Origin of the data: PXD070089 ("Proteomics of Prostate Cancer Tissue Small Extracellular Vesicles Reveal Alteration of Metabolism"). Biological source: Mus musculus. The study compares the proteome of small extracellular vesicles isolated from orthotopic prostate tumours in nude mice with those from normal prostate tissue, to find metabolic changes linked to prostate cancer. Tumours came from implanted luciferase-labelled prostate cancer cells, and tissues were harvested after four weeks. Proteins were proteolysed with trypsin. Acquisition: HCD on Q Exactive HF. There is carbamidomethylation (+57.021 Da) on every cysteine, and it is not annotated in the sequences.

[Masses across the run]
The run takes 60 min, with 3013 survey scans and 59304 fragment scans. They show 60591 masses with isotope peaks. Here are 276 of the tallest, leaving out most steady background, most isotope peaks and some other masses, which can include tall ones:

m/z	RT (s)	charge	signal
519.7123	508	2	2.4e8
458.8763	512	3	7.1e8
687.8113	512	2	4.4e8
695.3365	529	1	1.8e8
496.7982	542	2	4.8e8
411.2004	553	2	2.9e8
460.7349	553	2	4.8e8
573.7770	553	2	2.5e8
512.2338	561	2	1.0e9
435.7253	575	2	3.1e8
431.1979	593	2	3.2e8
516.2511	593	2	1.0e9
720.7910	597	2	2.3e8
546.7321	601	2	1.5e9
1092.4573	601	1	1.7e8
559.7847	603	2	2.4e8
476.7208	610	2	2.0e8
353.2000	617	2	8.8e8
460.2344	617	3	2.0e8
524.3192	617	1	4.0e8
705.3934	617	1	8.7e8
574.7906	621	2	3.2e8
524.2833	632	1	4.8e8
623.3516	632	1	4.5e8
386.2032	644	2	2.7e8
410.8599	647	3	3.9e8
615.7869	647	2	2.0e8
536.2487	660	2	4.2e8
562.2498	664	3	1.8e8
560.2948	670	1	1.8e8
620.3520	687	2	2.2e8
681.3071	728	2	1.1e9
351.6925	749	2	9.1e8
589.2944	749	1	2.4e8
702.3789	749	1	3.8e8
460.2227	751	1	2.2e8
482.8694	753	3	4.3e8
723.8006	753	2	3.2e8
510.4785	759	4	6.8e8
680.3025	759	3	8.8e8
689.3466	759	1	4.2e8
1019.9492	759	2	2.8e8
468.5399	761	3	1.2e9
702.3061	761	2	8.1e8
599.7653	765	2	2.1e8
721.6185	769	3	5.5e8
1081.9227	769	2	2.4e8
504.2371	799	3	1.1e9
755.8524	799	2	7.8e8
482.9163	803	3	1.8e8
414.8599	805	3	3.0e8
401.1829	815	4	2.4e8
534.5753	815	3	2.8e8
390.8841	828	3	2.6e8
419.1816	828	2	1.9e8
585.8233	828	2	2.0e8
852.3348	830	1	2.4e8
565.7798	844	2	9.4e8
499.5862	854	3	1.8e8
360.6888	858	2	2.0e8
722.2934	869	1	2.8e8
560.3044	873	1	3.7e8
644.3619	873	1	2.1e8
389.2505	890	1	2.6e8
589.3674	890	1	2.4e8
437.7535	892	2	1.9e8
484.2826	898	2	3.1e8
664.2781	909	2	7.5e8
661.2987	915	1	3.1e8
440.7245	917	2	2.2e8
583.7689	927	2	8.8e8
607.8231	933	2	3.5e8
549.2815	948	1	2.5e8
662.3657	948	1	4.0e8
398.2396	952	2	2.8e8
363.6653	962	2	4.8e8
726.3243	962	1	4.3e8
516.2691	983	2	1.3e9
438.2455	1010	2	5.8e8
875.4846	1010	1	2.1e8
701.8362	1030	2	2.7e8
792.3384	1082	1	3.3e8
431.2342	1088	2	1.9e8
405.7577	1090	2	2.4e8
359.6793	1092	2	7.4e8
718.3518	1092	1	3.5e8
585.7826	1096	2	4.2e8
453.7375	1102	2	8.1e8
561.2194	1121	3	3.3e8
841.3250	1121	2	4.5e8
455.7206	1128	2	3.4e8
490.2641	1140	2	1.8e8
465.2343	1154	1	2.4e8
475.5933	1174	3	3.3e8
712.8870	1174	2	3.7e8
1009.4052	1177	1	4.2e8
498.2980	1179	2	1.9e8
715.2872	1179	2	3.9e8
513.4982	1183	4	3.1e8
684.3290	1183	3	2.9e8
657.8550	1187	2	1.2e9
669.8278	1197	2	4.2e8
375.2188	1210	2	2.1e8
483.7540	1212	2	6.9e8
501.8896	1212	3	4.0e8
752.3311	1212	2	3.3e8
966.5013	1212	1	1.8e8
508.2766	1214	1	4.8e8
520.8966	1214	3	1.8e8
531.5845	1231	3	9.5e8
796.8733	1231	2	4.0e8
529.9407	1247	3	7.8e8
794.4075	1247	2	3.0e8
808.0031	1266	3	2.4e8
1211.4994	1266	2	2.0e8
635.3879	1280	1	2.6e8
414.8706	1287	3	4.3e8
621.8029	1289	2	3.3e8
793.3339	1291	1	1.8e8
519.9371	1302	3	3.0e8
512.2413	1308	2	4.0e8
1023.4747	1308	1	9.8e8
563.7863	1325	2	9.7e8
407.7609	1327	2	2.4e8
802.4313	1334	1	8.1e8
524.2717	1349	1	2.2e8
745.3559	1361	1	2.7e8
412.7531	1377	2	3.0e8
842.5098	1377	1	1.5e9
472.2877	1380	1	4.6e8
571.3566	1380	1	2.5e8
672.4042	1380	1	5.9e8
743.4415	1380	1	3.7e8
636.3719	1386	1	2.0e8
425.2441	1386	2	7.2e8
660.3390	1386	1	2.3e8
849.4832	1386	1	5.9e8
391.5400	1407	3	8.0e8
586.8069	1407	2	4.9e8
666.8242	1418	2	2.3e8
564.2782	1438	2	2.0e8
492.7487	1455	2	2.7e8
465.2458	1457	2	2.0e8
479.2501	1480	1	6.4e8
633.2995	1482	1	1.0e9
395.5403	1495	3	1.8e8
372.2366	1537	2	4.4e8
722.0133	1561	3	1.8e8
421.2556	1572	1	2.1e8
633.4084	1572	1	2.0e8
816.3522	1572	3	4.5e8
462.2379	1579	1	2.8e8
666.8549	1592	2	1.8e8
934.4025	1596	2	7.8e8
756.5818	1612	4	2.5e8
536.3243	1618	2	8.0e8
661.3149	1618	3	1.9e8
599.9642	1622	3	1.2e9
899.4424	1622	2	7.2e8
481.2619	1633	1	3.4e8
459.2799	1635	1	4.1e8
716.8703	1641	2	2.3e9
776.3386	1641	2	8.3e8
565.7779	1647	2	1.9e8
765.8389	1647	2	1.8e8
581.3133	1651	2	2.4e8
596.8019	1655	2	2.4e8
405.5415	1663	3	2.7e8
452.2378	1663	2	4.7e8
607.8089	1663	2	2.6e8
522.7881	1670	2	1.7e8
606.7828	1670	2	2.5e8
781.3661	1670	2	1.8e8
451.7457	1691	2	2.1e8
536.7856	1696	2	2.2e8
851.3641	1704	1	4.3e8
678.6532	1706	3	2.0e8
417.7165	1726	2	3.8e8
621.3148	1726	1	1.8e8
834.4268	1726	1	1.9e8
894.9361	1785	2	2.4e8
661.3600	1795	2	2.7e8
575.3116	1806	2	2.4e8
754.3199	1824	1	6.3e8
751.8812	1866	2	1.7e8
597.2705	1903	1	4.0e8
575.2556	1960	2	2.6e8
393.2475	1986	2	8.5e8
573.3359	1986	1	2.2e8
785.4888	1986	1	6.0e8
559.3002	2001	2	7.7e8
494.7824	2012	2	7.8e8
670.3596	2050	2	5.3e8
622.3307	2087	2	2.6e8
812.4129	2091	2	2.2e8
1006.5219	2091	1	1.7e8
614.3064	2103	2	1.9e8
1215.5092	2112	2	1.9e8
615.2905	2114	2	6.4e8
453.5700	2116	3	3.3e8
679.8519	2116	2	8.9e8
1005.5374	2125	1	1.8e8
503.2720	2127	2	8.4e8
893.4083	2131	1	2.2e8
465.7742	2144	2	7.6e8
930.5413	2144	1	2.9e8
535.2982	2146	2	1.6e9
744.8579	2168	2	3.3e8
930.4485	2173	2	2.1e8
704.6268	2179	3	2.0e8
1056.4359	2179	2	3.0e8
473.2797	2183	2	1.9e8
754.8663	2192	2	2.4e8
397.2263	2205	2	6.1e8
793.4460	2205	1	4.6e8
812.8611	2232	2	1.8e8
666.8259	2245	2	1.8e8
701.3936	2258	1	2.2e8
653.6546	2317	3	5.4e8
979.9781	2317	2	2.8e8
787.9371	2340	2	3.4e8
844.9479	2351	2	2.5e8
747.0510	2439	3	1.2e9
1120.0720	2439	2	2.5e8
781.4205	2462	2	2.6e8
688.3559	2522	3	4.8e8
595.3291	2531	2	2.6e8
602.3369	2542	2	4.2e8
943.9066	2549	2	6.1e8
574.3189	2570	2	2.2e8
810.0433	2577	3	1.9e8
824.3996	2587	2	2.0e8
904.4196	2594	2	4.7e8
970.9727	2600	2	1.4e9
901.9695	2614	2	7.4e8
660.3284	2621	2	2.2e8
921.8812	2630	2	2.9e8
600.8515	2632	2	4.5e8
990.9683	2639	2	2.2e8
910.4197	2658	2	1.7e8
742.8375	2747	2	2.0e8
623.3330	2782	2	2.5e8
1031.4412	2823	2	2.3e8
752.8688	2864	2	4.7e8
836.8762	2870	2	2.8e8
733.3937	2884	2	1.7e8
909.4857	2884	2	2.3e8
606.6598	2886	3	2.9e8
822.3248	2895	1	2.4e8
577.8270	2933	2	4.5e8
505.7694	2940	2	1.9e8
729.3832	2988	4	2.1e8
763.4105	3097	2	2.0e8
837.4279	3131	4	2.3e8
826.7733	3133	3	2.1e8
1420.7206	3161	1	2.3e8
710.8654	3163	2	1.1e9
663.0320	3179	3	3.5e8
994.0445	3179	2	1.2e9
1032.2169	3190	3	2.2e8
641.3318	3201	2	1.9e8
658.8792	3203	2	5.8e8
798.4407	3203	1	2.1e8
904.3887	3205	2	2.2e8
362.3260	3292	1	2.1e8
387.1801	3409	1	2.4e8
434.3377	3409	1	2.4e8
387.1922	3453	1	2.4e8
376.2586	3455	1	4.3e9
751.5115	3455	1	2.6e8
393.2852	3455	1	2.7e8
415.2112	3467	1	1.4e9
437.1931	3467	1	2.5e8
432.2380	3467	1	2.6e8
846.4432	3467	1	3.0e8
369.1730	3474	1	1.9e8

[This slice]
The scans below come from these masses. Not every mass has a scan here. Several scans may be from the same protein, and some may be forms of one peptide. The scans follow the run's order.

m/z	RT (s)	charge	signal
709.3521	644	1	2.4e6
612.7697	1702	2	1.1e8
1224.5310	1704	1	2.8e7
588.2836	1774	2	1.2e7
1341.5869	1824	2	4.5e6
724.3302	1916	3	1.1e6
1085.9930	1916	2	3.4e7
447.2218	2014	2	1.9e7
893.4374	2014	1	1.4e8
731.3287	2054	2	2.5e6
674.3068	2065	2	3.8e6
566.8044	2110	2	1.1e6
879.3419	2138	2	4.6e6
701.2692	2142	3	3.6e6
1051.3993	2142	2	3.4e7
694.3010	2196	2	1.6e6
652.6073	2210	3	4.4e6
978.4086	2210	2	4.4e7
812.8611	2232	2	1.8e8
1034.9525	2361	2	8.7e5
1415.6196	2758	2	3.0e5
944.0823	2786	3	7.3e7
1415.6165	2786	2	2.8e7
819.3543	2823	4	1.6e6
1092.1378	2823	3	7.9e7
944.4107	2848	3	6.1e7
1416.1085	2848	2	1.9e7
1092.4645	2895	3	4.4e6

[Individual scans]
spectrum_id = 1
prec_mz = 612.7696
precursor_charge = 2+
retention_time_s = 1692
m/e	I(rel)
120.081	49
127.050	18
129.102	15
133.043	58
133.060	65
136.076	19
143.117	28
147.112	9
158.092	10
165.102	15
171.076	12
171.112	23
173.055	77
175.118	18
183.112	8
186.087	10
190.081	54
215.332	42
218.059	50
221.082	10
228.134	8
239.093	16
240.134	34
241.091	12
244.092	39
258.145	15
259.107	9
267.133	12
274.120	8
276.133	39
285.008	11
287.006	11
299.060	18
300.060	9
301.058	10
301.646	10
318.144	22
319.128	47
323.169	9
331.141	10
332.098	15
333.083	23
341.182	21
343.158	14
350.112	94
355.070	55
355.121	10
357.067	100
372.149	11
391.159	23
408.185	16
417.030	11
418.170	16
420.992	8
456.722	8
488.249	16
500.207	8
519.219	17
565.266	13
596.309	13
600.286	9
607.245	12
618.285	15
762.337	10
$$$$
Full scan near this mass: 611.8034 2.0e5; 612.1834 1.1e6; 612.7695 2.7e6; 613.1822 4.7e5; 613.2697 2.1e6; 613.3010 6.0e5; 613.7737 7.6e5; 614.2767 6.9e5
Ion assignments: 120.081 [immonium F], 133.043 [immonium C(cam)], 133.060 [y1], 173.055 [y2-NH3], 190.081 [y2], 240.134 [int SGL-H2O], 258.145 [int SGL], 259.107 [b2-NH3], 276.133 [b2], 331.141 [int GLC], 332.098 [y3-H2O], 333.083 [y3-NH3], 343.158 [int DQV], 350.112 [y3], 372.149 [int QDQ], 391.159 [b3], 418.170 [int SGLC], 519.219 [b4], 607.245 [y6], 618.285 [b5], 762.337 [b7]
Likeliest peptide: FQDQVSGLCGN
Reliability: 0.99
Protein: Mucin-2 (Fcgbpl1, E9PVG8)

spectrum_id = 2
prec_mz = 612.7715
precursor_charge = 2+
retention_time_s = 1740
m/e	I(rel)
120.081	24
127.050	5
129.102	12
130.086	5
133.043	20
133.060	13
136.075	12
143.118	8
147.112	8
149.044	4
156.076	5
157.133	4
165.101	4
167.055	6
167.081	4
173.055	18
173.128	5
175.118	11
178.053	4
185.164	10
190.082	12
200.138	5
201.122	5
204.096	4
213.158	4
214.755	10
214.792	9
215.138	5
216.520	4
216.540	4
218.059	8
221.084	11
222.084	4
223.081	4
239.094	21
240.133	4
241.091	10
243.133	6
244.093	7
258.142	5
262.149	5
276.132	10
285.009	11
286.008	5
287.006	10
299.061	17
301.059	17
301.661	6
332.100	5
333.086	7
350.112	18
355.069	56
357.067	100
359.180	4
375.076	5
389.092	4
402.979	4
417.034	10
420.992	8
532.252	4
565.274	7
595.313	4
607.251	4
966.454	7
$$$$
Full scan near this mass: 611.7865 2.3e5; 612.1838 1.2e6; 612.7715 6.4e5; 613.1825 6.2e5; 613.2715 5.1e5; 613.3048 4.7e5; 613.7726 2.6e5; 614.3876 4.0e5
Same precursor as scan 1. Shared peaks include scan 1's b2, y1, y2, y3 and y6.
Ion assignments: 120.081 [immonium F], 133.043 [immonium C(cam)], 133.060 [y1], 173.055 [y2-NH3], 190.082 [y2], 276.132 [b2], 332.100 [y3-H2O], 333.086 [y3-NH3], 350.112 [y3], 607.251 [y6]
Likeliest peptide: FQDQVSGLCGN
Reliability: 0.99
Protein: Mucin-2 (Fcgbpl1, E9PVG8)

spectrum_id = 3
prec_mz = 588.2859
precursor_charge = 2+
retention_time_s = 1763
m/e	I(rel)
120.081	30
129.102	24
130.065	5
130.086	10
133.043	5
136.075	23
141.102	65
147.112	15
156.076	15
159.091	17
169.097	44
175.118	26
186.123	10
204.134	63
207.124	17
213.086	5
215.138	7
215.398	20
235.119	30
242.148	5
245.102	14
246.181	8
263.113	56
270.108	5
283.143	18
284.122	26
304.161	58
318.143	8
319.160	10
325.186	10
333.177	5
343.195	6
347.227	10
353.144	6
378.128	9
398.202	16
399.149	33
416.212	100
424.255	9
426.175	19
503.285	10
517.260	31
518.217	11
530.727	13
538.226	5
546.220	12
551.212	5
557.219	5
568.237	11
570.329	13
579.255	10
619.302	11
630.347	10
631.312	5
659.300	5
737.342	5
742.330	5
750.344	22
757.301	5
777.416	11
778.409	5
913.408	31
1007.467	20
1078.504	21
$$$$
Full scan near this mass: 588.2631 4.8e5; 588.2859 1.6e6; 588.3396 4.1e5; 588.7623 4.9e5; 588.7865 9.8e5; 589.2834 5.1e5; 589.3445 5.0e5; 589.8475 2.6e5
Ion assignments: 120.081 [immonium F], 129.102 [y1-H2O], 130.086 [y1-NH3], 141.102 [a2], 147.112 [y1], 169.097 [b2], 186.123 [y2-H2O], 204.134 [y2], 213.086 [int PD], 215.138 [int LT], 270.108 [int PDG], 284.122 [b3], 319.160 [y3], 378.128 [int DDF], 398.202 [y4-H2O], 399.149 [b4], 416.212 [y4], 517.260 [y5], 546.220 [b5], 630.347 [y6], 631.312 [a6], 659.300 [b6], 742.330 [b7-H2O], 777.416 [y7], 1007.467 [y9], 1078.504 [y10]
Likeliest peptide: PADDFLTPDGK
Reliability: 0.99
Protein: Mucin-2 (Fcgbpl1, E9PVG8)

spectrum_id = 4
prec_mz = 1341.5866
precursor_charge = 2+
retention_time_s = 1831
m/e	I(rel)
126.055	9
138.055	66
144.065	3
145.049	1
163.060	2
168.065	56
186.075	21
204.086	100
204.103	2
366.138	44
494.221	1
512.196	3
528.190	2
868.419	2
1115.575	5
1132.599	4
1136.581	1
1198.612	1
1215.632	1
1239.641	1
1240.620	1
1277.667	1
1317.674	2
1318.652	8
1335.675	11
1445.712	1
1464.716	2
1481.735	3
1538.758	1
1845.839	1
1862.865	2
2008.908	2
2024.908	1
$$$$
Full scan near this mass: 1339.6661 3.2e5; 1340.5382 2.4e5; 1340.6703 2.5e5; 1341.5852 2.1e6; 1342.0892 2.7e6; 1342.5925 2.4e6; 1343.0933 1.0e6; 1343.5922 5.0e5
Ion assignments: no assignments
Likeliest peptide: unknown

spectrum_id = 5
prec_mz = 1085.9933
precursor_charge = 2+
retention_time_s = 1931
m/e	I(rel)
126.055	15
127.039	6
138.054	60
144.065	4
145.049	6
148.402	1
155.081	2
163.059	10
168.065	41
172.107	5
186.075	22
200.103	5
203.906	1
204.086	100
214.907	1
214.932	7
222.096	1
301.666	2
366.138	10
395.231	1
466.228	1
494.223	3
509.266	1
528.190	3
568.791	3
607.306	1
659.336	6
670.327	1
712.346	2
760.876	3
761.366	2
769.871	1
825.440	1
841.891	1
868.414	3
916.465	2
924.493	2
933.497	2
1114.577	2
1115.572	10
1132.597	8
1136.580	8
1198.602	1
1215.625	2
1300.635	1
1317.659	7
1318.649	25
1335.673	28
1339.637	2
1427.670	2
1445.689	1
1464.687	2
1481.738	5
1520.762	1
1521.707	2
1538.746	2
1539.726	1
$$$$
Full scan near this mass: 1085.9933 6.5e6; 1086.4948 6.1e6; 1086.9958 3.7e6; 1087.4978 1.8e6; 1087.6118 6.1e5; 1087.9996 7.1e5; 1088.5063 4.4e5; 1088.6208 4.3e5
Ion assignments: 138.054 [HexNAc fragment oxonium], 144.065 [HexNAc fragment oxonium], 168.065 [HexNAc-2H2O oxonium], 172.107 [a2], 186.075 [HexNAc-H2O oxonium], 200.103 [b2], 204.086 [HexNAc oxonium], 366.138 [HexHexNAc oxonium], 395.231 [y3], 494.223 [b5-NH3], 509.266 [y4], 528.190 [Hex2HexNAc oxonium], 607.306 [b6-NH3], 769.871 [Y2(2+)], 868.414 [b8-NH3], 916.465 [y8-NH3], 933.497 [y8], 1132.597 [Y0], 1335.673 [Y1], 1481.738 [Y1+Fuc], 1538.746 [Y2]
Likeliest peptide: QAPDVLN[Glycan:HexNAc2Hex3Fuc1]FTK
Reliability: 0.90
Protein: Mucin-2 (Fcgbpl1, E9PVG8)

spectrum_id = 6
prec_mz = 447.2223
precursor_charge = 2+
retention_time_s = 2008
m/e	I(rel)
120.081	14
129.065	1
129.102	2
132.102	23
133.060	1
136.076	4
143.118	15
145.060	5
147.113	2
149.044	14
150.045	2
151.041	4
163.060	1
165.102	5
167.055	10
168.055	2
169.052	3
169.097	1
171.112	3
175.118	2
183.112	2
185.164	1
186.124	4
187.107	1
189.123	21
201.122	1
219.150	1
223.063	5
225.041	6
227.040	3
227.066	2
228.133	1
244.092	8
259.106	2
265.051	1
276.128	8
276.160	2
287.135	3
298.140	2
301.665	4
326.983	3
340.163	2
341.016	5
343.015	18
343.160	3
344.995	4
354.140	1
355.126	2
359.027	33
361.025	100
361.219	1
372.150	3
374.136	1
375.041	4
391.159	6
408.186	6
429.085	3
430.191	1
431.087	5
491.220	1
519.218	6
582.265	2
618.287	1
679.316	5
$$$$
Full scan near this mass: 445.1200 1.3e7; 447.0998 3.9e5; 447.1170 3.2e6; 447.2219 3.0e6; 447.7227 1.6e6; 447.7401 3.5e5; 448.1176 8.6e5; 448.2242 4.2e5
Compared with scan 1, this peptide measures about 331.09 Da lighter. Shared peaks include scan 1's b3, b4 and b5.
Ion assignments: 120.081 [immonium F], 132.102 [y1], 171.112 [y2-H2O], 189.123 [y2], 259.106 [b2-NH3], 374.136 [b3-NH3], 391.159 [b3], 491.220 [a4], 519.218 [b4], 618.287 [b5]
Likeliest peptide: FQDQVSGL
Reliability: 0.98
Protein: Mucin-2 (Fcgbpl1, E9PVG8)

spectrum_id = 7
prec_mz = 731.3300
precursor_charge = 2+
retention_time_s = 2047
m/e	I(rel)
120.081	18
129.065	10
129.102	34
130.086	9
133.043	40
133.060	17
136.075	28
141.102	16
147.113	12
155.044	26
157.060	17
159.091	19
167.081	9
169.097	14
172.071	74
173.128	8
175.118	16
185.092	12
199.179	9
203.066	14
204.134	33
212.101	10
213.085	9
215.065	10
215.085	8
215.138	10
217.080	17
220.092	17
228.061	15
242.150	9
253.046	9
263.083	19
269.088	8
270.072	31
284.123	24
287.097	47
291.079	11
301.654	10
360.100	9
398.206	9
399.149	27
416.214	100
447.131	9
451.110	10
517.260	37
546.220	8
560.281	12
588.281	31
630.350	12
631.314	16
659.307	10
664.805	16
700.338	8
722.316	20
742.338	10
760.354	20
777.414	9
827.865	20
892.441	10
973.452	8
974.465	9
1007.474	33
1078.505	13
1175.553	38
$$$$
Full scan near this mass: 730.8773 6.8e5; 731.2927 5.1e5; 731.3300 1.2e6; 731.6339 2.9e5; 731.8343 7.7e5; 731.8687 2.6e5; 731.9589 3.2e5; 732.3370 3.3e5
Compared with scan 3, the neutral mass is about 286.09 Da heavier. Shared peaks include scan 3's y1, y2, y4, y5, y6, y7, y9 and y10.
Ion assignments: 120.081 [immonium F], 129.102 [y1-H2O], 130.086 [y1-NH3], 141.102 [int PA-CO], 147.113 [y1], 155.044 [b2-NH3], 169.097 [int PA], 172.071 [b2], 185.092 [int DP-CO], 204.134 [y2], 213.085 [int DP], 215.138 [int LT], 269.088 [b3-H2O], 270.072 [b3-NH3], 284.123 [int DPA], 287.097 [b3], 398.206 [y4-H2O], 399.149 [int DPAD], 416.214 [y4], 517.260 [y5], 546.220 [int PADDF], 588.281 [y11(2+)], 630.350 [y6], 659.307 [int PADDFL], 722.316 [prec-H2O(2+)], 777.414 [y7], 892.441 [y8], 1007.474 [y9], 1078.505 [y10], 1175.553 [y11]
Likeliest peptide: NGDPADDFLTPDGK
Reliability: 0.99
Protein: Mucin-2 (Fcgbpl1, E9PVG8)

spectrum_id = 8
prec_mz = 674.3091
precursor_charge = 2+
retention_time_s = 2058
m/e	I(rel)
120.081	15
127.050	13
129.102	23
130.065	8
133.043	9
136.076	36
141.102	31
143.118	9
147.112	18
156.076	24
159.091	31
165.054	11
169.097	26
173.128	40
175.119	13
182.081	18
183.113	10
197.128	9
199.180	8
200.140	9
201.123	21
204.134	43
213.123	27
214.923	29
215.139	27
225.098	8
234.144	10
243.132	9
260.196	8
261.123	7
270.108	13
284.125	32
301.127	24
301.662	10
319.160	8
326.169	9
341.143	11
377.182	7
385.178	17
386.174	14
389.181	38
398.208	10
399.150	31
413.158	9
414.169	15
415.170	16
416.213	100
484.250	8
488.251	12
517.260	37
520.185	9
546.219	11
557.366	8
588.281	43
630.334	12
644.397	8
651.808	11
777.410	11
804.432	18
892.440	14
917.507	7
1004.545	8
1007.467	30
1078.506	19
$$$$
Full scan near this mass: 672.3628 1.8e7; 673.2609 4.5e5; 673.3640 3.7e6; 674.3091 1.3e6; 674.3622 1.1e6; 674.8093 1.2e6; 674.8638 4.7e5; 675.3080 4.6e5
Against scan 7, the neutral mass is about 114.04 Da lighter. The peaks in common include scan 7's y2, y4, y5, y7, y8, y9, y10 and y11(2+).
Ion assignments: 120.081 [immonium F], 129.102 [y1-H2O], 147.112 [y1], 204.134 [y2], 270.108 [b3], 284.125 [int DPA], 319.160 [y3], 341.143 [b4], 399.150 [int DPAD], 416.213 [y4], 517.260 [y5], 546.219 [int PADDF], 588.281 [y11(2+)], 777.410 [y7], 892.440 [y8], 1007.467 [y9], 1078.506 [y10]
Likeliest peptide: GDPADDFLTPDGK
Reliability: 0.99
Protein: Mucin-2 (Fcgbpl1, E9PVG8)

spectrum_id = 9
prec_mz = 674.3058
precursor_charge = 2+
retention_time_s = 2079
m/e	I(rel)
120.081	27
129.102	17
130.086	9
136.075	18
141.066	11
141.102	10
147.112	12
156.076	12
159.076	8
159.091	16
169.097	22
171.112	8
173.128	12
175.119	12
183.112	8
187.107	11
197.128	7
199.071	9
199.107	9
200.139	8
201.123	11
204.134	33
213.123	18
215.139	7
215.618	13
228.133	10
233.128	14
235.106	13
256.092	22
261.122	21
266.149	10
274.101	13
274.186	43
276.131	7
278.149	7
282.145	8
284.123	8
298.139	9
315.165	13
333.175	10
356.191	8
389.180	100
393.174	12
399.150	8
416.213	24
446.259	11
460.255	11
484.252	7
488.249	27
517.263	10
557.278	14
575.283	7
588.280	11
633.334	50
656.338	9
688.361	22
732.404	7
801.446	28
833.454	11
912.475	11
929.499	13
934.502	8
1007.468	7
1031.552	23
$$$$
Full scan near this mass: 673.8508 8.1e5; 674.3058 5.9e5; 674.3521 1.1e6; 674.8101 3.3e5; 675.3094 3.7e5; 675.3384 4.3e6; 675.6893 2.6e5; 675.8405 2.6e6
Same precursor as scan 8 and at about the same time. Recurring here: that scan's y1, y2, y4, y5, y9 and y11(2+).
Ion assignments: 120.081 [immonium F], 129.102 [y1-H2O], 130.086 [y1-NH3], 147.112 [y1], 187.107 [y2-NH3], 204.134 [y2], 416.213 [y4], 517.263 [y5], 588.280 [y11(2+)], 1007.468 [y9]
Likeliest peptide: GDPADDFLTPDGK
Reliability: 0.90
Protein: Mucin-2 (Fcgbpl1, E9PVG8)

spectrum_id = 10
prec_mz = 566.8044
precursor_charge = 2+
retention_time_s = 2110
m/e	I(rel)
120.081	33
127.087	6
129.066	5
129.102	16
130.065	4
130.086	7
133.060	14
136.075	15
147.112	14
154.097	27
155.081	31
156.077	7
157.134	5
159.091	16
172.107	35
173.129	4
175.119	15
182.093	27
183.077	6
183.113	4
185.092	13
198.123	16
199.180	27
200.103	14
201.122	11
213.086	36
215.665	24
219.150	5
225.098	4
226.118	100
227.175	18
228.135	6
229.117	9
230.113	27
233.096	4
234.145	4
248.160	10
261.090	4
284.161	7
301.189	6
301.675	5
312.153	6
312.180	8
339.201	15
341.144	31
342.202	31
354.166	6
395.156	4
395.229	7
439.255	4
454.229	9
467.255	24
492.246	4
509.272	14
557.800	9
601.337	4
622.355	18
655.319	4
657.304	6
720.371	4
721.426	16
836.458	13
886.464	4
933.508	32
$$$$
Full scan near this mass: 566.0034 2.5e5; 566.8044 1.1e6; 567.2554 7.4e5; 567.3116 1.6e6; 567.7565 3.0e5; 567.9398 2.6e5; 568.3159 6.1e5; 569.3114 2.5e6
Ion assignments: 120.081 [immonium F], 129.102 [y1-H2O], 130.086 [y1-NH3], 147.112 [y1], 172.107 [a2], 182.093 [b2-H2O], 183.077 [b2-NH3], 200.103 [b2], 248.160 [y2], 312.153 [int PDV], 395.156 [b4-NH3], 395.229 [y3], 467.255 [y8(2+)], 492.246 [y4-NH3], 509.272 [y4], 557.800 [prec-H2O(2+)], 622.355 [y5], 720.371 [b7-H2O], 721.426 [y6], 836.458 [y7], 933.508 [y8]
Likeliest peptide: QAPDVLNFTK
Reliability: 0.99
Protein: Mucin-2 (Fcgbpl1, E9PVG8)

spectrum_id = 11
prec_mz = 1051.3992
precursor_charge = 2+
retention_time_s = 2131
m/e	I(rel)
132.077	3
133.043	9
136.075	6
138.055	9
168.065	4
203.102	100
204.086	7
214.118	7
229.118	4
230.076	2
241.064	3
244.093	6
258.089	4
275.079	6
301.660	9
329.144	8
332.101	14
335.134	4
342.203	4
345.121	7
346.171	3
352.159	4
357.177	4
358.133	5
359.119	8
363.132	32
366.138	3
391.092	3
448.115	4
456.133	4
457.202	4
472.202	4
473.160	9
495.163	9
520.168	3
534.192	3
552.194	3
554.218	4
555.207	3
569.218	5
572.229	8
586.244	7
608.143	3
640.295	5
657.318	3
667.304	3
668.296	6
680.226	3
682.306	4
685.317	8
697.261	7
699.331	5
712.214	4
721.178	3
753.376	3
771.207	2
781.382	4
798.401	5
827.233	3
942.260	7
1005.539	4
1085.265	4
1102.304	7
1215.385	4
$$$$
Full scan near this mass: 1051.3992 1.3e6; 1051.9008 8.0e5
Ion assignments: 133.043 [immonium C(cam)], 136.075 [immonium Y], 203.102 [y2], 214.118 [b2], 229.118 [int DL], 230.076 [int ND], 244.093 [int DQ], 258.089 [int CP], 275.079 [int NC], 329.144 [b3], 332.101 [int GNC], 335.134 [int YGN], 342.203 [int DLL], 345.121 [y3-H2O], 357.177 [int QDL], 358.133 [int NDQ], 359.119 [int DQD], 363.132 [y3], 391.092 [int CDD], 448.115 [int CDDG], 457.202 [b4], 472.202 [int DQDL], 473.160 [int NDQD], 495.163 [int CYGN], 534.192 [y5], 554.218 [b5-H2O], 555.207 [b5-NH3], 572.229 [b5], 657.318 [a6], 667.304 [b6-H2O], 680.226 [y6-NH3], 685.317 [b6], 697.261 [y6], 798.401 [b7]
Likeliest peptide: VNDQDLLCDDGCYGNCPS
Reliability: 0.99
Protein: Mucin-2 (Fcgbpl1, E9PVG8)

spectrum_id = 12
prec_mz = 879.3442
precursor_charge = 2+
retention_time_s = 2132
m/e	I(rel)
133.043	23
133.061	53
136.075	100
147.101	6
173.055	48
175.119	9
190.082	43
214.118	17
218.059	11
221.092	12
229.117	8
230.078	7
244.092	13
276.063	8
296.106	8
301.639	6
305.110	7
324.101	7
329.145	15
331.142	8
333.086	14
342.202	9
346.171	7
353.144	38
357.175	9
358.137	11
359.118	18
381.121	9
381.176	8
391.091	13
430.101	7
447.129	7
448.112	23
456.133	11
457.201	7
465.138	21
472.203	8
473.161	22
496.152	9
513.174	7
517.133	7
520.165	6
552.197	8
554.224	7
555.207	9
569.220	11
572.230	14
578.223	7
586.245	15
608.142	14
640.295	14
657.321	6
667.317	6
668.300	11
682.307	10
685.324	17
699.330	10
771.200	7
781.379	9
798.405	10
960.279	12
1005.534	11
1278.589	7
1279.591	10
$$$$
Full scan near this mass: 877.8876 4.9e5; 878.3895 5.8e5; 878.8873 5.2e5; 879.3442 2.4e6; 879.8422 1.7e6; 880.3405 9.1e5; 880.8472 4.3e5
Compared with scan 11, the neutral mass is about 344.11 Da lighter. The peaks in common include that scan's b2, b3, b4, b5 and b7. Shifted by that mass: scan 11's y5 to 190.082 (y2 here), y6 to 353.144 (y3 here).
Ion assignments: 133.043 [immonium C(cam)], 133.061 [y1], 136.075 [immonium Y], 173.055 [y2-NH3], 190.082 [y2], 214.118 [b2], 218.059 [int GC], 221.092 [int YG], 229.117 [int DL], 230.078 [int ND], 244.092 [int DQ], 276.063 [int CD], 296.106 [int CY-CO], 324.101 [int CY], 329.145 [b3], 333.086 [int DGC], 342.202 [int DLL], 353.144 [y3], 357.175 [int QDL], 358.137 [int NDQ], 359.118 [int DQD], 381.121 [int GCY], 391.091 [int CDD], 448.112 [int CDDG], 457.201 [b4], 472.203 [int DQDL], 473.161 [int NDQD], 496.152 [y4-NH3], 513.174 [y4], 554.224 [b5-H2O], 555.207 [b5-NH3], 572.230 [b5], 798.405 [b7], 960.279 [y8]
Likeliest peptide: VNDQDLLCDDGCYGN
Reliability: 0.99
Protein: Mucin-2 (Fcgbpl1, E9PVG8)

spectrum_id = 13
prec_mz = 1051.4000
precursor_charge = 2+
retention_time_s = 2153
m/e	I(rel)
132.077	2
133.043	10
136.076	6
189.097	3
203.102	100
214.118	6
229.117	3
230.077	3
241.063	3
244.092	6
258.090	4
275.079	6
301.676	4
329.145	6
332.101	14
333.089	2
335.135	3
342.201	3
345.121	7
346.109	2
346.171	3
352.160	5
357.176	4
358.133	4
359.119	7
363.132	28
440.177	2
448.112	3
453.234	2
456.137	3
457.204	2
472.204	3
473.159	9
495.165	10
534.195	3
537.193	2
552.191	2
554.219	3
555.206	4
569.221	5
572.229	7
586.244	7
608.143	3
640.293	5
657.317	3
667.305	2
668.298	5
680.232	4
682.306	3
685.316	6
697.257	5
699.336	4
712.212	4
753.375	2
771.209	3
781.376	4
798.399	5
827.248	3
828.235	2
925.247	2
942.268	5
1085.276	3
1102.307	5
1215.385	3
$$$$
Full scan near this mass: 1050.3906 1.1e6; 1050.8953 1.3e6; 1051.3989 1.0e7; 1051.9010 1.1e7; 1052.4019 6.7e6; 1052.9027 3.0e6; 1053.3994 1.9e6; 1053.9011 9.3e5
The same precursor as scan 11 and at about the same time. The peaks in common include scan 11's b4, b5, b6, b7, y2, y3, y5 and y6.
Ion assignments: 133.043 [immonium C(cam)], 136.076 [immonium Y], 203.102 [y2], 214.118 [b2], 229.117 [int DL], 230.077 [int ND], 244.092 [int DQ], 258.090 [int CP], 275.079 [int NC], 329.145 [b3], 332.101 [int GNC], 335.135 [int YGN], 342.201 [int DLL], 345.121 [y3-H2O], 357.176 [int QDL], 358.133 [int NDQ], 359.119 [int DQD], 363.132 [y3], 440.177 [b4-NH3], 448.112 [int CDDG], 457.204 [b4], 472.204 [int DQDL], 473.159 [int NDQD], 495.165 [int CYGN], 534.195 [y5], 554.219 [b5-H2O], 555.206 [b5-NH3], 572.229 [b5], 657.317 [a6], 667.305 [b6-H2O], 680.232 [y6-NH3], 685.316 [b6], 697.257 [y6], 781.376 [b7-NH3], 798.399 [b7]
Likeliest peptide: VNDQDLLCDDGCYGNCPS
Reliability: 0.99
Protein: Mucin-2 (Fcgbpl1, E9PVG8)

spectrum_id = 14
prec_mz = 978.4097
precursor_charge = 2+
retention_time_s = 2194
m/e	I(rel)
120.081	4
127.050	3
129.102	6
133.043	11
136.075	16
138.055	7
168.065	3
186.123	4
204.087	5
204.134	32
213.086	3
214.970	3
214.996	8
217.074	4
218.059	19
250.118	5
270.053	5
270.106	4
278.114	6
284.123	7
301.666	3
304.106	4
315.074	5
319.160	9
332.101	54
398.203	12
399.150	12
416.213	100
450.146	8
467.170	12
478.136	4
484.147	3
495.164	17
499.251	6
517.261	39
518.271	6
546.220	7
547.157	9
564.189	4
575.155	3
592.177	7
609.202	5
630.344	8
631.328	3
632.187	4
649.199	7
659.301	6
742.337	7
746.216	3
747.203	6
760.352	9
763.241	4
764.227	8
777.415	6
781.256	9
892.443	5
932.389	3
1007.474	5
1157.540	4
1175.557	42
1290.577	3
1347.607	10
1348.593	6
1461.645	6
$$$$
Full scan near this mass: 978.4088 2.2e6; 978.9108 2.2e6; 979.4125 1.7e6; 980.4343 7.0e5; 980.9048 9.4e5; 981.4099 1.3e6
Compared with scan 7, this peptide measures about 494.16 Da heavier. Recurring here: that scan's y2, y4, y5, y6, y7, y8, y9 and y11. Moved by the same mass: that scan's b3 to 781.256 (b7 here).
Ion assignments: 120.081 [immonium F], 129.102 [y1-H2O], 133.043 [a1], 136.075 [immonium Y], 186.123 [y2-H2O], 204.134 [y2], 213.086 [int DP], 218.059 [b2], 250.118 [int NY-CO], 270.106 [int GDP], 278.114 [int NY], 284.123 [int DPA], 304.106 [a3], 315.074 [b3-NH3], 319.160 [y3], 332.101 [b3], 398.203 [y4-H2O], 399.150 [int DPAD], 416.213 [y4], 467.170 [a4], 478.136 [b4-NH3], 495.164 [b4], 499.251 [y5-H2O], 517.261 [y5], 546.220 [int PADDF], 592.177 [b5-NH3], 609.202 [b5], 630.344 [y6], 649.199 [b6-NH3], 659.301 [int PADDFL], 763.241 [b7-H2O], 764.227 [b7-NH3], 777.415 [y7], 781.256 [b7], 892.443 [y8], 1007.474 [y9], 1157.540 [y11-H2O], 1175.557 [y11], 1290.577 [y12], 1347.607 [y13], 1461.645 [y14]
Likeliest peptide: CGNYNGDPADDFLTPDGK
Reliability: 0.99
Protein: Mucin-2 (Fcgbpl1, E9PVG8)

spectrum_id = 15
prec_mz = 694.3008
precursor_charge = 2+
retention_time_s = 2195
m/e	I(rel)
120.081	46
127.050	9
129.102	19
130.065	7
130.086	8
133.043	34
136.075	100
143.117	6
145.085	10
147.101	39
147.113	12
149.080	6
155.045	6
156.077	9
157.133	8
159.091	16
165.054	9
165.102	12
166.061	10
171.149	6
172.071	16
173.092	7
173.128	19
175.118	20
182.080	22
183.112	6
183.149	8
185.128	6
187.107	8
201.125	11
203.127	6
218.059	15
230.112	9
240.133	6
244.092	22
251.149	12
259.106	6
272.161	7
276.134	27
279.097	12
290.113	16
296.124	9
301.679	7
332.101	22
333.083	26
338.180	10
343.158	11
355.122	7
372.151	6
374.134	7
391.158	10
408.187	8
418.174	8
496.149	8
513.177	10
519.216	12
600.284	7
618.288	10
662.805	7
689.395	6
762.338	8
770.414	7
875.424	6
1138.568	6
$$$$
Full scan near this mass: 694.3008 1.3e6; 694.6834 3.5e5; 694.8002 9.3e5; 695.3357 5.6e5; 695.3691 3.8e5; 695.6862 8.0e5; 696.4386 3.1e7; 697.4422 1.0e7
Relative to scan 2, this peptide measures about 163.06 Da heavier. Recurring here: scan 2's b2. Shifted by that mass: that scan's y1 to 296.124 (y2 here), y3 to 513.177 (y4 here).
Ion assignments: 120.081 [immonium F], 133.043 [immonium C(cam)], 136.075 [immonium Y], 182.080 [y1], 259.106 [b2-NH3], 276.134 [b2], 279.097 [y2-NH3], 296.124 [y2], 332.101 [int CGN], 343.158 [int DQV], 372.151 [int QDQ], 374.134 [b3-NH3], 391.158 [b3], 418.174 [int SGLC], 496.149 [y4-NH3], 513.177 [y4], 519.216 [b4], 600.284 [b5-H2O], 618.288 [b5], 762.338 [b7], 875.424 [b8]
Likeliest peptide: FQDQVSGLCGNY
Reliability: 0.99
Protein: Mucin-2 (Fcgbpl1, E9PVG8)

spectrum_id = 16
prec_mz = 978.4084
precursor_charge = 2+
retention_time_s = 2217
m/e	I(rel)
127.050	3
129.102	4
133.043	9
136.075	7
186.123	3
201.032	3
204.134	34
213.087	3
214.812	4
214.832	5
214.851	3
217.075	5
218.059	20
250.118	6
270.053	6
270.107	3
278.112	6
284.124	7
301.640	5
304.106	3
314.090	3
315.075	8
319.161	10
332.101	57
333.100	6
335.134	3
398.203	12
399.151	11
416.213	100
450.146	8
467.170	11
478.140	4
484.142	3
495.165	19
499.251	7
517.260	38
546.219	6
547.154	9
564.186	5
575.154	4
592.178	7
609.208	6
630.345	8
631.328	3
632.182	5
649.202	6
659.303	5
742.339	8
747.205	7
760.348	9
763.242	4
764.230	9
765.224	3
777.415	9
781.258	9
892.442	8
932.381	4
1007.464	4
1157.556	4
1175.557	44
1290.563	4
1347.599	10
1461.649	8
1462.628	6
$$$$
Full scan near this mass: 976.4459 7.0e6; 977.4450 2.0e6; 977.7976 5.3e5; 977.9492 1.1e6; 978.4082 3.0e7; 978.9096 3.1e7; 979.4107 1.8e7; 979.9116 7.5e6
The same precursor as scan 14 and at about the same time. Recurring here: that scan's y5, y6, y7, y8, y9, y11, y13 and y14.
Ion assignments: 129.102 [y1-H2O], 133.043 [a1], 136.075 [immonium Y], 186.123 [y2-H2O], 204.134 [y2], 213.087 [int DP], 218.059 [b2], 250.118 [int NY-CO], 270.107 [int GDP], 278.112 [int NY], 284.124 [int DPA], 304.106 [a3], 314.090 [b3-H2O], 315.075 [b3-NH3], 319.161 [y3], 332.101 [b3], 335.134 [int GNY], 398.203 [y4-H2O], 399.151 [int DPAD], 416.213 [y4], 467.170 [a4], 478.140 [b4-NH3], 495.165 [b4], 499.251 [y5-H2O], 517.260 [y5], 546.219 [int PADDF], 592.178 [b5-NH3], 609.208 [b5], 630.345 [y6], 649.202 [b6-NH3], 659.303 [int PADDFL], 763.242 [b7-H2O], 764.230 [b7-NH3], 777.415 [y7], 781.258 [b7], 892.442 [y8], 1007.464 [y9], 1157.556 [y11-H2O], 1175.557 [y11], 1347.599 [y13], 1461.649 [y14]
Likeliest peptide: CGNYNGDPADDFLTPDGK
Reliability: 0.99
Protein: Mucin-2 (Fcgbpl1, E9PVG8)

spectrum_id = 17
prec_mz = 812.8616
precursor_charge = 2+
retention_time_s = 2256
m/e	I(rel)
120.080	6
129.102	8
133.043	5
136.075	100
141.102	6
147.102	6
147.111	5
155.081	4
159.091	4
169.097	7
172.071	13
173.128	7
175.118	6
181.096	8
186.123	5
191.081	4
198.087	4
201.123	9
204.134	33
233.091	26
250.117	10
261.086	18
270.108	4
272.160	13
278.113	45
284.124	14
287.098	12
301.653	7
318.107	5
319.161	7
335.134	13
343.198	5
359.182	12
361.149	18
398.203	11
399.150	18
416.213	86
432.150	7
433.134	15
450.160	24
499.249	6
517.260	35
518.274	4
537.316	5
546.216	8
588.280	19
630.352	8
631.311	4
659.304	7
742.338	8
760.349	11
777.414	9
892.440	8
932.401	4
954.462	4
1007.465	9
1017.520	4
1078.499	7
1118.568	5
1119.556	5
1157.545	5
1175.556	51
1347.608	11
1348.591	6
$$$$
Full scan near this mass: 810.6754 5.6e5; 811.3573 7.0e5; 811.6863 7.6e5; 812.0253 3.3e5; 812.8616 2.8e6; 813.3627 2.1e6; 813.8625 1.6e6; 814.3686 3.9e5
Relative to scan 7, this peptide measures about 163.06 Da heavier. Shared peaks include scan 7's y4, y5, y7, y8, y9, y10, y11 and y11(2+). Moved by the same mass: scan 7's b2 to 335.134 (b3 here), b3 to 450.160 (b4 here).
Ion assignments: 120.080 [immonium F], 129.102 [y1-H2O], 136.075 [immonium Y], 141.102 [int PA-CO], 147.111 [y1], 169.097 [int PA], 172.071 [int NG], 186.123 [y2-H2O], 204.134 [y2], 250.117 [a2], 261.086 [b2-NH3], 270.108 [int GDP], 278.113 [b2], 284.124 [int DPA], 287.098 [int NGD], 318.107 [b3-NH3], 319.161 [y3], 335.134 [b3], 398.203 [y4-H2O], 399.150 [int DPAD], 416.213 [y4], 432.150 [b4-H2O], 433.134 [b4-NH3], 450.160 [b4], 499.249 [y5-H2O], 517.260 [y5], 546.216 [int PADDF], 588.280 [y11(2+)], 659.304 [int PADDFL], 777.414 [y7], 892.440 [y8], 1007.465 [y9], 1078.499 [y10], 1157.545 [y11-H2O], 1175.556 [y11], 1347.608 [y13]
Likeliest peptide: YNGDPADDFLTPDGK
Reliability: 0.99
Protein: Mucin-2 (Fcgbpl1, E9PVG8)

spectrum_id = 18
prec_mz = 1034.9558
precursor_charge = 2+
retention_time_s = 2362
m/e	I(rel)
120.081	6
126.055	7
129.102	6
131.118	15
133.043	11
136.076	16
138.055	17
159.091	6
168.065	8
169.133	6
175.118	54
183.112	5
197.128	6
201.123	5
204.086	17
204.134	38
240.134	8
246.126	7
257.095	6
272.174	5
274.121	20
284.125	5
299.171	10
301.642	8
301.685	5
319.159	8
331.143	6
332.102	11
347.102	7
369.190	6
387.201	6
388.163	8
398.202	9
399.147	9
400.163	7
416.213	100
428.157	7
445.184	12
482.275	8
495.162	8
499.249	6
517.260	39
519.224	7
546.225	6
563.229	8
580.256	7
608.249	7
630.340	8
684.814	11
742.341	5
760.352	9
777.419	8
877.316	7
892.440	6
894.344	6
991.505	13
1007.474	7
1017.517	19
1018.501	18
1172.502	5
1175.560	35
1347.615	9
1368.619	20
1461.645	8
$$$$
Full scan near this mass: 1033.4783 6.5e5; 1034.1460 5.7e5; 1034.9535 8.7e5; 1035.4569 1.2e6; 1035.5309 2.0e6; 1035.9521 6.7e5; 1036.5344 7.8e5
Relative to scan 14, this peptide measures about 113.09 Da heavier. Shared peaks include that scan's y5, y6, y7, y8, y9, y11, y13 and y14. Shifted by that mass: scan 14's b2 to 331.143 (b3 here), b3 to 445.184 (b4 here), b4 to 608.249 (b5 here), b7 to 894.344 (b8 here).
Ion assignments: 120.081 [immonium F], 129.102 [y1-H2O], 133.043 [immonium C(cam)], 136.076 [immonium Y], 204.134 [y2], 246.126 [a2], 274.121 [b2], 284.125 [int DPA], 319.159 [y3], 331.143 [b3], 332.102 [int CGN], 398.202 [y4-H2O], 399.147 [int DPAD], 416.213 [y4], 428.157 [b4-NH3], 445.184 [b4], 495.162 [int CGNY], 499.249 [y5-H2O], 517.260 [y5], 580.256 [a5], 608.249 [b5], 630.340 [y6], 777.419 [y7], 877.316 [b8-NH3], 892.440 [y8], 894.344 [b8], 1007.474 [y9], 1175.560 [y11], 1347.615 [y13], 1461.645 [y14]
Likeliest peptide: LCGNYNGDPADDFLTPDGK
Reliability: 0.99
Protein: Mucin-2 (Fcgbpl1, E9PVG8)

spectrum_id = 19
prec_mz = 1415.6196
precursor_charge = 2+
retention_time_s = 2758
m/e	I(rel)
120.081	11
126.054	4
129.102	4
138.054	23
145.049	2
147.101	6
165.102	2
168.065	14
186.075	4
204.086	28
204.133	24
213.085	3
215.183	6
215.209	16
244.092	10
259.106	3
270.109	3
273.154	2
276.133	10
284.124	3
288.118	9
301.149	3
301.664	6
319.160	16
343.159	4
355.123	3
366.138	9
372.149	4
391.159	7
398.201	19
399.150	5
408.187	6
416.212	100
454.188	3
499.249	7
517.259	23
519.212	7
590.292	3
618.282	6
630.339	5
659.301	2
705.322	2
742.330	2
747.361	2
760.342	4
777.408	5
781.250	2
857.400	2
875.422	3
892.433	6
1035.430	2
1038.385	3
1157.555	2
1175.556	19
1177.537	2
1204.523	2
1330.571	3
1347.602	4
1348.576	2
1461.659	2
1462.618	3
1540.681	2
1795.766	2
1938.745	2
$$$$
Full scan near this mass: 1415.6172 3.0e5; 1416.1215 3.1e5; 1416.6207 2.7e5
Against scan 18, this peptide measures about 761.33 Da heavier. The peaks in common include that scan's y4, y5, y6, y7, y8, y11, y13 and y14.
Ion assignments: 120.081 [immonium F], 129.102 [y1-H2O], 204.133 [y2], 213.085 [int DP], 244.092 [int QD], 259.106 [b2-NH3], 270.109 [int GDP], 276.133 [b2], 284.124 [int DPA], 301.149 [y3-H2O], 319.160 [y3], 343.159 [int DQV], 372.149 [int QDQ], 391.159 [b3], 398.201 [y4-H2O], 399.150 [int DPAD], 416.212 [y4], 499.249 [y5-H2O], 517.259 [y5], 519.212 [b4], 590.292 [a5], 618.282 [b5], 630.339 [y6], 659.301 [int PADDFL], 705.322 [b6], 777.408 [y7], 875.422 [b8], 892.433 [y8], 1157.555 [y11-H2O], 1175.556 [y11], 1330.571 [y13-NH3], 1347.602 [y13], 1461.659 [y14], 1795.766 [y17]
Likeliest peptide: FQDQVSGLCGNYNGDPADDFLTPDGK
Reliability: 0.99
Protein: Mucin-2 (Fcgbpl1, E9PVG8)

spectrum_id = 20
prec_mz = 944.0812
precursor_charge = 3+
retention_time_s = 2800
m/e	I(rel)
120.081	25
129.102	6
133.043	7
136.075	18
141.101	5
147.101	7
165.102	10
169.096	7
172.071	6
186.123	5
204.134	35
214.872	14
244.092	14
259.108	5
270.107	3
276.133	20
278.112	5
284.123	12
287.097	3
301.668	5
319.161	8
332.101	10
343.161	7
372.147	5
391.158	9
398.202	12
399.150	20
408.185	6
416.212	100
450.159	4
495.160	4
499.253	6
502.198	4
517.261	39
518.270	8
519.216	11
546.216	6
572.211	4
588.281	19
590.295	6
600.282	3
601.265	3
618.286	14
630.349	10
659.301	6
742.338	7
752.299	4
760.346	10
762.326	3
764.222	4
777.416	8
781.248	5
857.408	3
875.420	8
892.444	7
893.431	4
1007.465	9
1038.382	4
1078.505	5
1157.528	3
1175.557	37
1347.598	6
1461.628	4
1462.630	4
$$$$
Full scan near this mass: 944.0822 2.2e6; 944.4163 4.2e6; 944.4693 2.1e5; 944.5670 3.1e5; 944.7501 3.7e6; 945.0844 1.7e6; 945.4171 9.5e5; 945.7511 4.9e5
Same neutral mass as scan 19, at another charge. The peaks in common include scan 19's y4, y5, y6, y7, y8, y11, y13 and y14.
Ion assignments: 120.081 [immonium F], 129.102 [y1-H2O], 133.043 [immonium C(cam)], 136.075 [immonium Y], 141.101 [int PA-CO], 169.096 [int PA], 172.071 [int GN], 186.123 [y2-H2O], 204.134 [y2], 244.092 [int QD], 259.108 [b2-NH3], 270.107 [int GDP], 276.133 [b2], 278.112 [int NY], 284.123 [int DPA], 287.097 [int NGD], 319.161 [y3], 332.101 [int CGN], 343.161 [int DQV], 372.147 [int QDQ], 391.158 [b3], 398.202 [y4-H2O], 399.150 [int DPAD], 416.212 [y4], 450.159 [int YNGD], 499.253 [y5-H2O], 502.198 [b4-NH3], 517.261 [y5], 519.216 [b4], 546.216 [int PADDF], 588.281 [y11(2+)], 590.295 [a5], 600.282 [b5-H2O], 601.265 [b5-NH3], 618.286 [b5], 630.349 [y6], 659.301 [int PADDFL], 777.416 [y7], 857.408 [b8-H2O], 875.420 [b8], 892.444 [y8], 1007.465 [y9], 1078.505 [y10], 1157.528 [y11-H2O], 1175.557 [y11], 1347.598 [y13], 1461.628 [y14], 1462.630 [y14 isotope]
Likeliest peptide: FQDQVSGLCGNYNGDPADDFLTPDGK
Reliability: 0.99
Protein: Mucin-2 (Fcgbpl1, E9PVG8)

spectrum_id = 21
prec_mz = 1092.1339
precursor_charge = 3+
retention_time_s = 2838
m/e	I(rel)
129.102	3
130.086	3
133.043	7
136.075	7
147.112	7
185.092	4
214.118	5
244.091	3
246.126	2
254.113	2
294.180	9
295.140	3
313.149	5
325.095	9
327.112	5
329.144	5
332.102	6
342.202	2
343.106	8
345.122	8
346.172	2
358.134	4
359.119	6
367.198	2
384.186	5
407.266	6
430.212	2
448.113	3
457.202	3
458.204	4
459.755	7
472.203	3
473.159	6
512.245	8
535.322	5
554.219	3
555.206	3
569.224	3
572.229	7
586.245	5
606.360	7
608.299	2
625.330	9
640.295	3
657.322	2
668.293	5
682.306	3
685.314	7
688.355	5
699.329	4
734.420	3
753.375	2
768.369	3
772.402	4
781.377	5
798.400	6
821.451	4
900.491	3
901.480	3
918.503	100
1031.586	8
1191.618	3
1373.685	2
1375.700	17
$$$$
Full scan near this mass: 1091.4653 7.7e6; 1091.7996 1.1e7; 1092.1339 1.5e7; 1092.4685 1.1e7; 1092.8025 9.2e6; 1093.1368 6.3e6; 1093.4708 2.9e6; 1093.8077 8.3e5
Against scan 13, this peptide measures about 1172.59 Da heavier. The peaks in common include scan 13's b2, b3, b4, b5, b6 and b7. Shifted by that mass: scan 13's y2 to 1375.700 (y12 here).
Ion assignments: 129.102 [y1-H2O], 130.086 [y1-NH3], 133.043 [immonium C(cam)], 136.075 [immonium Y], 147.112 [y1], 185.092 [int PS], 214.118 [b2], 244.091 [int DQ], 294.180 [y2], 295.140 [int PSQ-H2O], 313.149 [int PSQ], 327.112 [int CPS-H2O], 329.144 [b3], 332.102 [int GNC], 342.202 [int DLL], 345.122 [int CPS], 358.134 [int NDQ], 359.119 [int DQD], 384.186 [int PSQA], 407.266 [y3], 448.113 [int CDDG], 457.202 [b4], 458.204 [int PSCI], 459.755 [y8(2+)], 472.203 [int DQDL], 473.159 [int NDQD], 512.245 [int PSQAQ], 535.322 [y4], 554.219 [b5-H2O], 555.206 [b5-NH3], 572.229 [b5], 606.360 [y5], 625.330 [int PSQAQL], 657.322 [a6], 668.293 [b6-NH3], 685.314 [b6], 688.355 [y12(2+)], 734.420 [y6], 768.369 [y13(2+)], 781.377 [b7-NH3], 798.400 [b7], 821.451 [y7], 900.491 [y8-H2O], 901.480 [y8-NH3], 918.503 [y8], 1031.586 [y9], 1191.618 [y10], 1375.700 [y12]
Likeliest peptide: VNDQDLLCDDGCYGNCPSCIPSQAQLFK
Reliability: 0.99
Protein: Mucin-2 (Fcgbpl1, E9PVG8)

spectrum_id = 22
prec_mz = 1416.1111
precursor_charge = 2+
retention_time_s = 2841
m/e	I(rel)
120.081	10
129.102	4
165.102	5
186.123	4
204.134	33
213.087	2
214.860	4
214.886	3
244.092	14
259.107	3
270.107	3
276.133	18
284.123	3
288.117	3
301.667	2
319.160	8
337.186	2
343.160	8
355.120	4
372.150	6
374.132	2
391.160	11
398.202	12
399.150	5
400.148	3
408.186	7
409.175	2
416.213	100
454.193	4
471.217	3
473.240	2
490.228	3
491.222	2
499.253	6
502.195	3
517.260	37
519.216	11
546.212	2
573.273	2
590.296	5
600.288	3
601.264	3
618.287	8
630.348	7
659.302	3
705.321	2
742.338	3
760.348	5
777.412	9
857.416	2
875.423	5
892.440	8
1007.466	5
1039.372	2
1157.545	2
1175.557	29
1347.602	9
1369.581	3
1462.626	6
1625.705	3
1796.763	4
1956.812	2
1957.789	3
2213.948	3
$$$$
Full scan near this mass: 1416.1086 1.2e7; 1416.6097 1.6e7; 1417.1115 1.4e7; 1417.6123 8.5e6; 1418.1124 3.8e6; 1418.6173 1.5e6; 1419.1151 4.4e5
Against scan 19, this peptide measures about 0.98 Da heavier. Shared peaks include that scan's y3, y4, y5, y6, y7, y8, y11 and y13. Moved by the same mass: scan 19's y14 to 1462.626, y17 to 1796.763.
Ion assignments: 120.081 [immonium F], 129.102 [y1-H2O], 186.123 [y2-H2O], 204.134 [y2], 213.087 [int DP], 244.092 [int QD], 259.107 [b2-NH3], 270.107 [int GDP], 276.133 [b2], 284.123 [int DPA], 319.160 [y3], 343.160 [int DQV], 372.150 [int QDQ], 374.132 [b3-NH3], 391.160 [b3], 398.202 [y4-H2O], 399.150 [int DPAD], 416.213 [y4], 471.217 [int QDQV], 491.222 [a4], 499.253 [y5-H2O], 502.195 [b4-NH3], 517.260 [y5], 519.216 [b4], 590.296 [a5], 601.264 [b5-NH3], 618.287 [b5], 630.348 [y6], 659.302 [int PADDFL], 705.321 [b6], 777.412 [y7], 857.416 [b8-H2O], 875.423 [b8], 892.440 [y8], 1007.466 [y9], 1157.545 [y11-H2O], 1175.557 [y11], 1347.602 [y13], 1369.581 [b12], 1462.626 [y14], 1625.705 [y15], 1796.763 [y17]
Likeliest peptide: FQDQVSGLCGNYN[Deamidated]GDPADDFLTPDGK
Reliability: 0.99
Protein: Mucin-2 (Fcgbpl1, E9PVG8)

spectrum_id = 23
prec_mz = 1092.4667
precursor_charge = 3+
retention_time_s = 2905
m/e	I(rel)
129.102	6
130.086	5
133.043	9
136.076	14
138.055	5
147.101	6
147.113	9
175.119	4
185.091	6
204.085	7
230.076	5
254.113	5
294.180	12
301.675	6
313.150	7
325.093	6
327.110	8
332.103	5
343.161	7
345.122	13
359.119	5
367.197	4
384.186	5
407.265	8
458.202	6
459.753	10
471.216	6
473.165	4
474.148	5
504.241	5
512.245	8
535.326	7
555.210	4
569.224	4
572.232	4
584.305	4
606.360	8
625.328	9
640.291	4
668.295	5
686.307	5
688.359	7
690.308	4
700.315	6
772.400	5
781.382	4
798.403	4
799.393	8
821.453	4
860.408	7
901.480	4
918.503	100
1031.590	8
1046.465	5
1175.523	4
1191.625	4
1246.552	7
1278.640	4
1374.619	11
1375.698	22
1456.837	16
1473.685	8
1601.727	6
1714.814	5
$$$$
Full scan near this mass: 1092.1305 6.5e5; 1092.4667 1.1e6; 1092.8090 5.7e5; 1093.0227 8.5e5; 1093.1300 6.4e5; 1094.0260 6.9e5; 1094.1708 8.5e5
Ion assignments: 129.102 [y1-H2O], 130.086 [y1-NH3], 133.043 [immonium C(cam)], 136.076 [immonium Y], 147.113 [y1], 185.091 [int PS], 230.076 [int ND], 294.180 [y2], 313.150 [int PSQ], 345.122 [int CPS], 359.119 [int DQD], 384.186 [int PSQA], 407.265 [y3], 459.753 [y8(2+)], 473.165 [int NDQD], 512.245 [int PSQAQ], 535.326 [y4], 555.210 [b5-NH3], 572.232 [b5], 606.360 [y5], 625.328 [int PSQAQL], 668.295 [b6-NH3], 688.359 [y12(2+)], 781.382 [b7-NH3], 798.403 [b7], 821.453 [y7], 901.480 [y8-NH3], 918.503 [y8], 1031.590 [y9], 1191.625 [y10], 1278.640 [y11], 1375.698 [y12]
Likeliest peptide: VNDQDLLCDDGCYGN[Deamidated]CPSCIPSQAQLFK
Reliability: 0.35
Close rivals: VNDQDLLCDDGCYGNCPSCIPSQAQLFK at M+1 - 0.30; VN[Deamidated]DQDLLCDDGCYGNCPSCIPSQAQLFK - 0.20
Protein: Mucin-2 (Fcgbpl1, E9PVG8)

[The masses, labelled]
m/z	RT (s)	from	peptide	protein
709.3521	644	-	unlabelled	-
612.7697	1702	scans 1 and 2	FQDQVSGLCGN	Fcgbpl1
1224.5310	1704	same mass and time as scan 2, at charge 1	FQDQVSGLCGN	Fcgbpl1
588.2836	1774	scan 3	PADDFLTPDGK	Fcgbpl1
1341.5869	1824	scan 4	unlabelled	-
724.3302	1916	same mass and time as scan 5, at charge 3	QAPDVLN[Glycan:HexNAc2Hex3Fuc1]FTK	Fcgbpl1
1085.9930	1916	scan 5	QAPDVLN[Glycan:HexNAc2Hex3Fuc1]FTK	Fcgbpl1
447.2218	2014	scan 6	FQDQVSGL	Fcgbpl1
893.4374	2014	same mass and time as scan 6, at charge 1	FQDQVSGL	Fcgbpl1
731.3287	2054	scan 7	NGDPADDFLTPDGK	Fcgbpl1
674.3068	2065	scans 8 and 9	GDPADDFLTPDGK	Fcgbpl1
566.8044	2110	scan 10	QAPDVLNFTK	Fcgbpl1
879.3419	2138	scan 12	VNDQDLLCDDGCYGN	Fcgbpl1
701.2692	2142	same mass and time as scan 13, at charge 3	VNDQDLLCDDGCYGNCPS	Fcgbpl1
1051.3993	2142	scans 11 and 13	VNDQDLLCDDGCYGNCPS	Fcgbpl1
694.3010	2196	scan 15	FQDQVSGLCGNY	Fcgbpl1
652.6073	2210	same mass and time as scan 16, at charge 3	CGNYNGDPADDFLTPDGK	Fcgbpl1
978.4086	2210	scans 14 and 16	CGNYNGDPADDFLTPDGK	Fcgbpl1
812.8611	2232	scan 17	YNGDPADDFLTPDGK	Fcgbpl1
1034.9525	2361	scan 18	LCGNYNGDPADDFLTPDGK	Fcgbpl1
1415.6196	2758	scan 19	FQDQVSGLCGNYNGDPADDFLTPDGK	Fcgbpl1
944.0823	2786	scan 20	FQDQVSGLCGNYNGDPADDFLTPDGK	Fcgbpl1
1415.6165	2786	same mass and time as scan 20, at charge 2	FQDQVSGLCGNYNGDPADDFLTPDGK	Fcgbpl1
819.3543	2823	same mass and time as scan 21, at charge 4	VNDQDLLCDDGCYGNCPSCIPSQAQLFK	Fcgbpl1
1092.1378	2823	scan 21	VNDQDLLCDDGCYGNCPSCIPSQAQLFK	Fcgbpl1
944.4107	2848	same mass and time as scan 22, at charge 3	FQDQVSGLCGNYN[Deamidated]GDPADDFLTPDGK	Fcgbpl1
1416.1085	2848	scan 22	FQDQVSGLCGNYN[Deamidated]GDPADDFLTPDGK	Fcgbpl1
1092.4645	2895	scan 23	VNDQDLLCDDGCYGN[Deamidated]CPSCIPSQAQLFK (modification uncertain)	Fcgbpl1

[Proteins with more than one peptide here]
- Scans 1, 2, 3, 5, 6, 7, 8, 9, 10, 11, 12, 13, 14, 15, 16, 17, 18, 19, 20, 21, 22 and 23: 14 peptides of Mucin-2 (Fcgbpl1, E9PVG8). These scans cover residues 187-222 and 226-253 of its 2581 residues.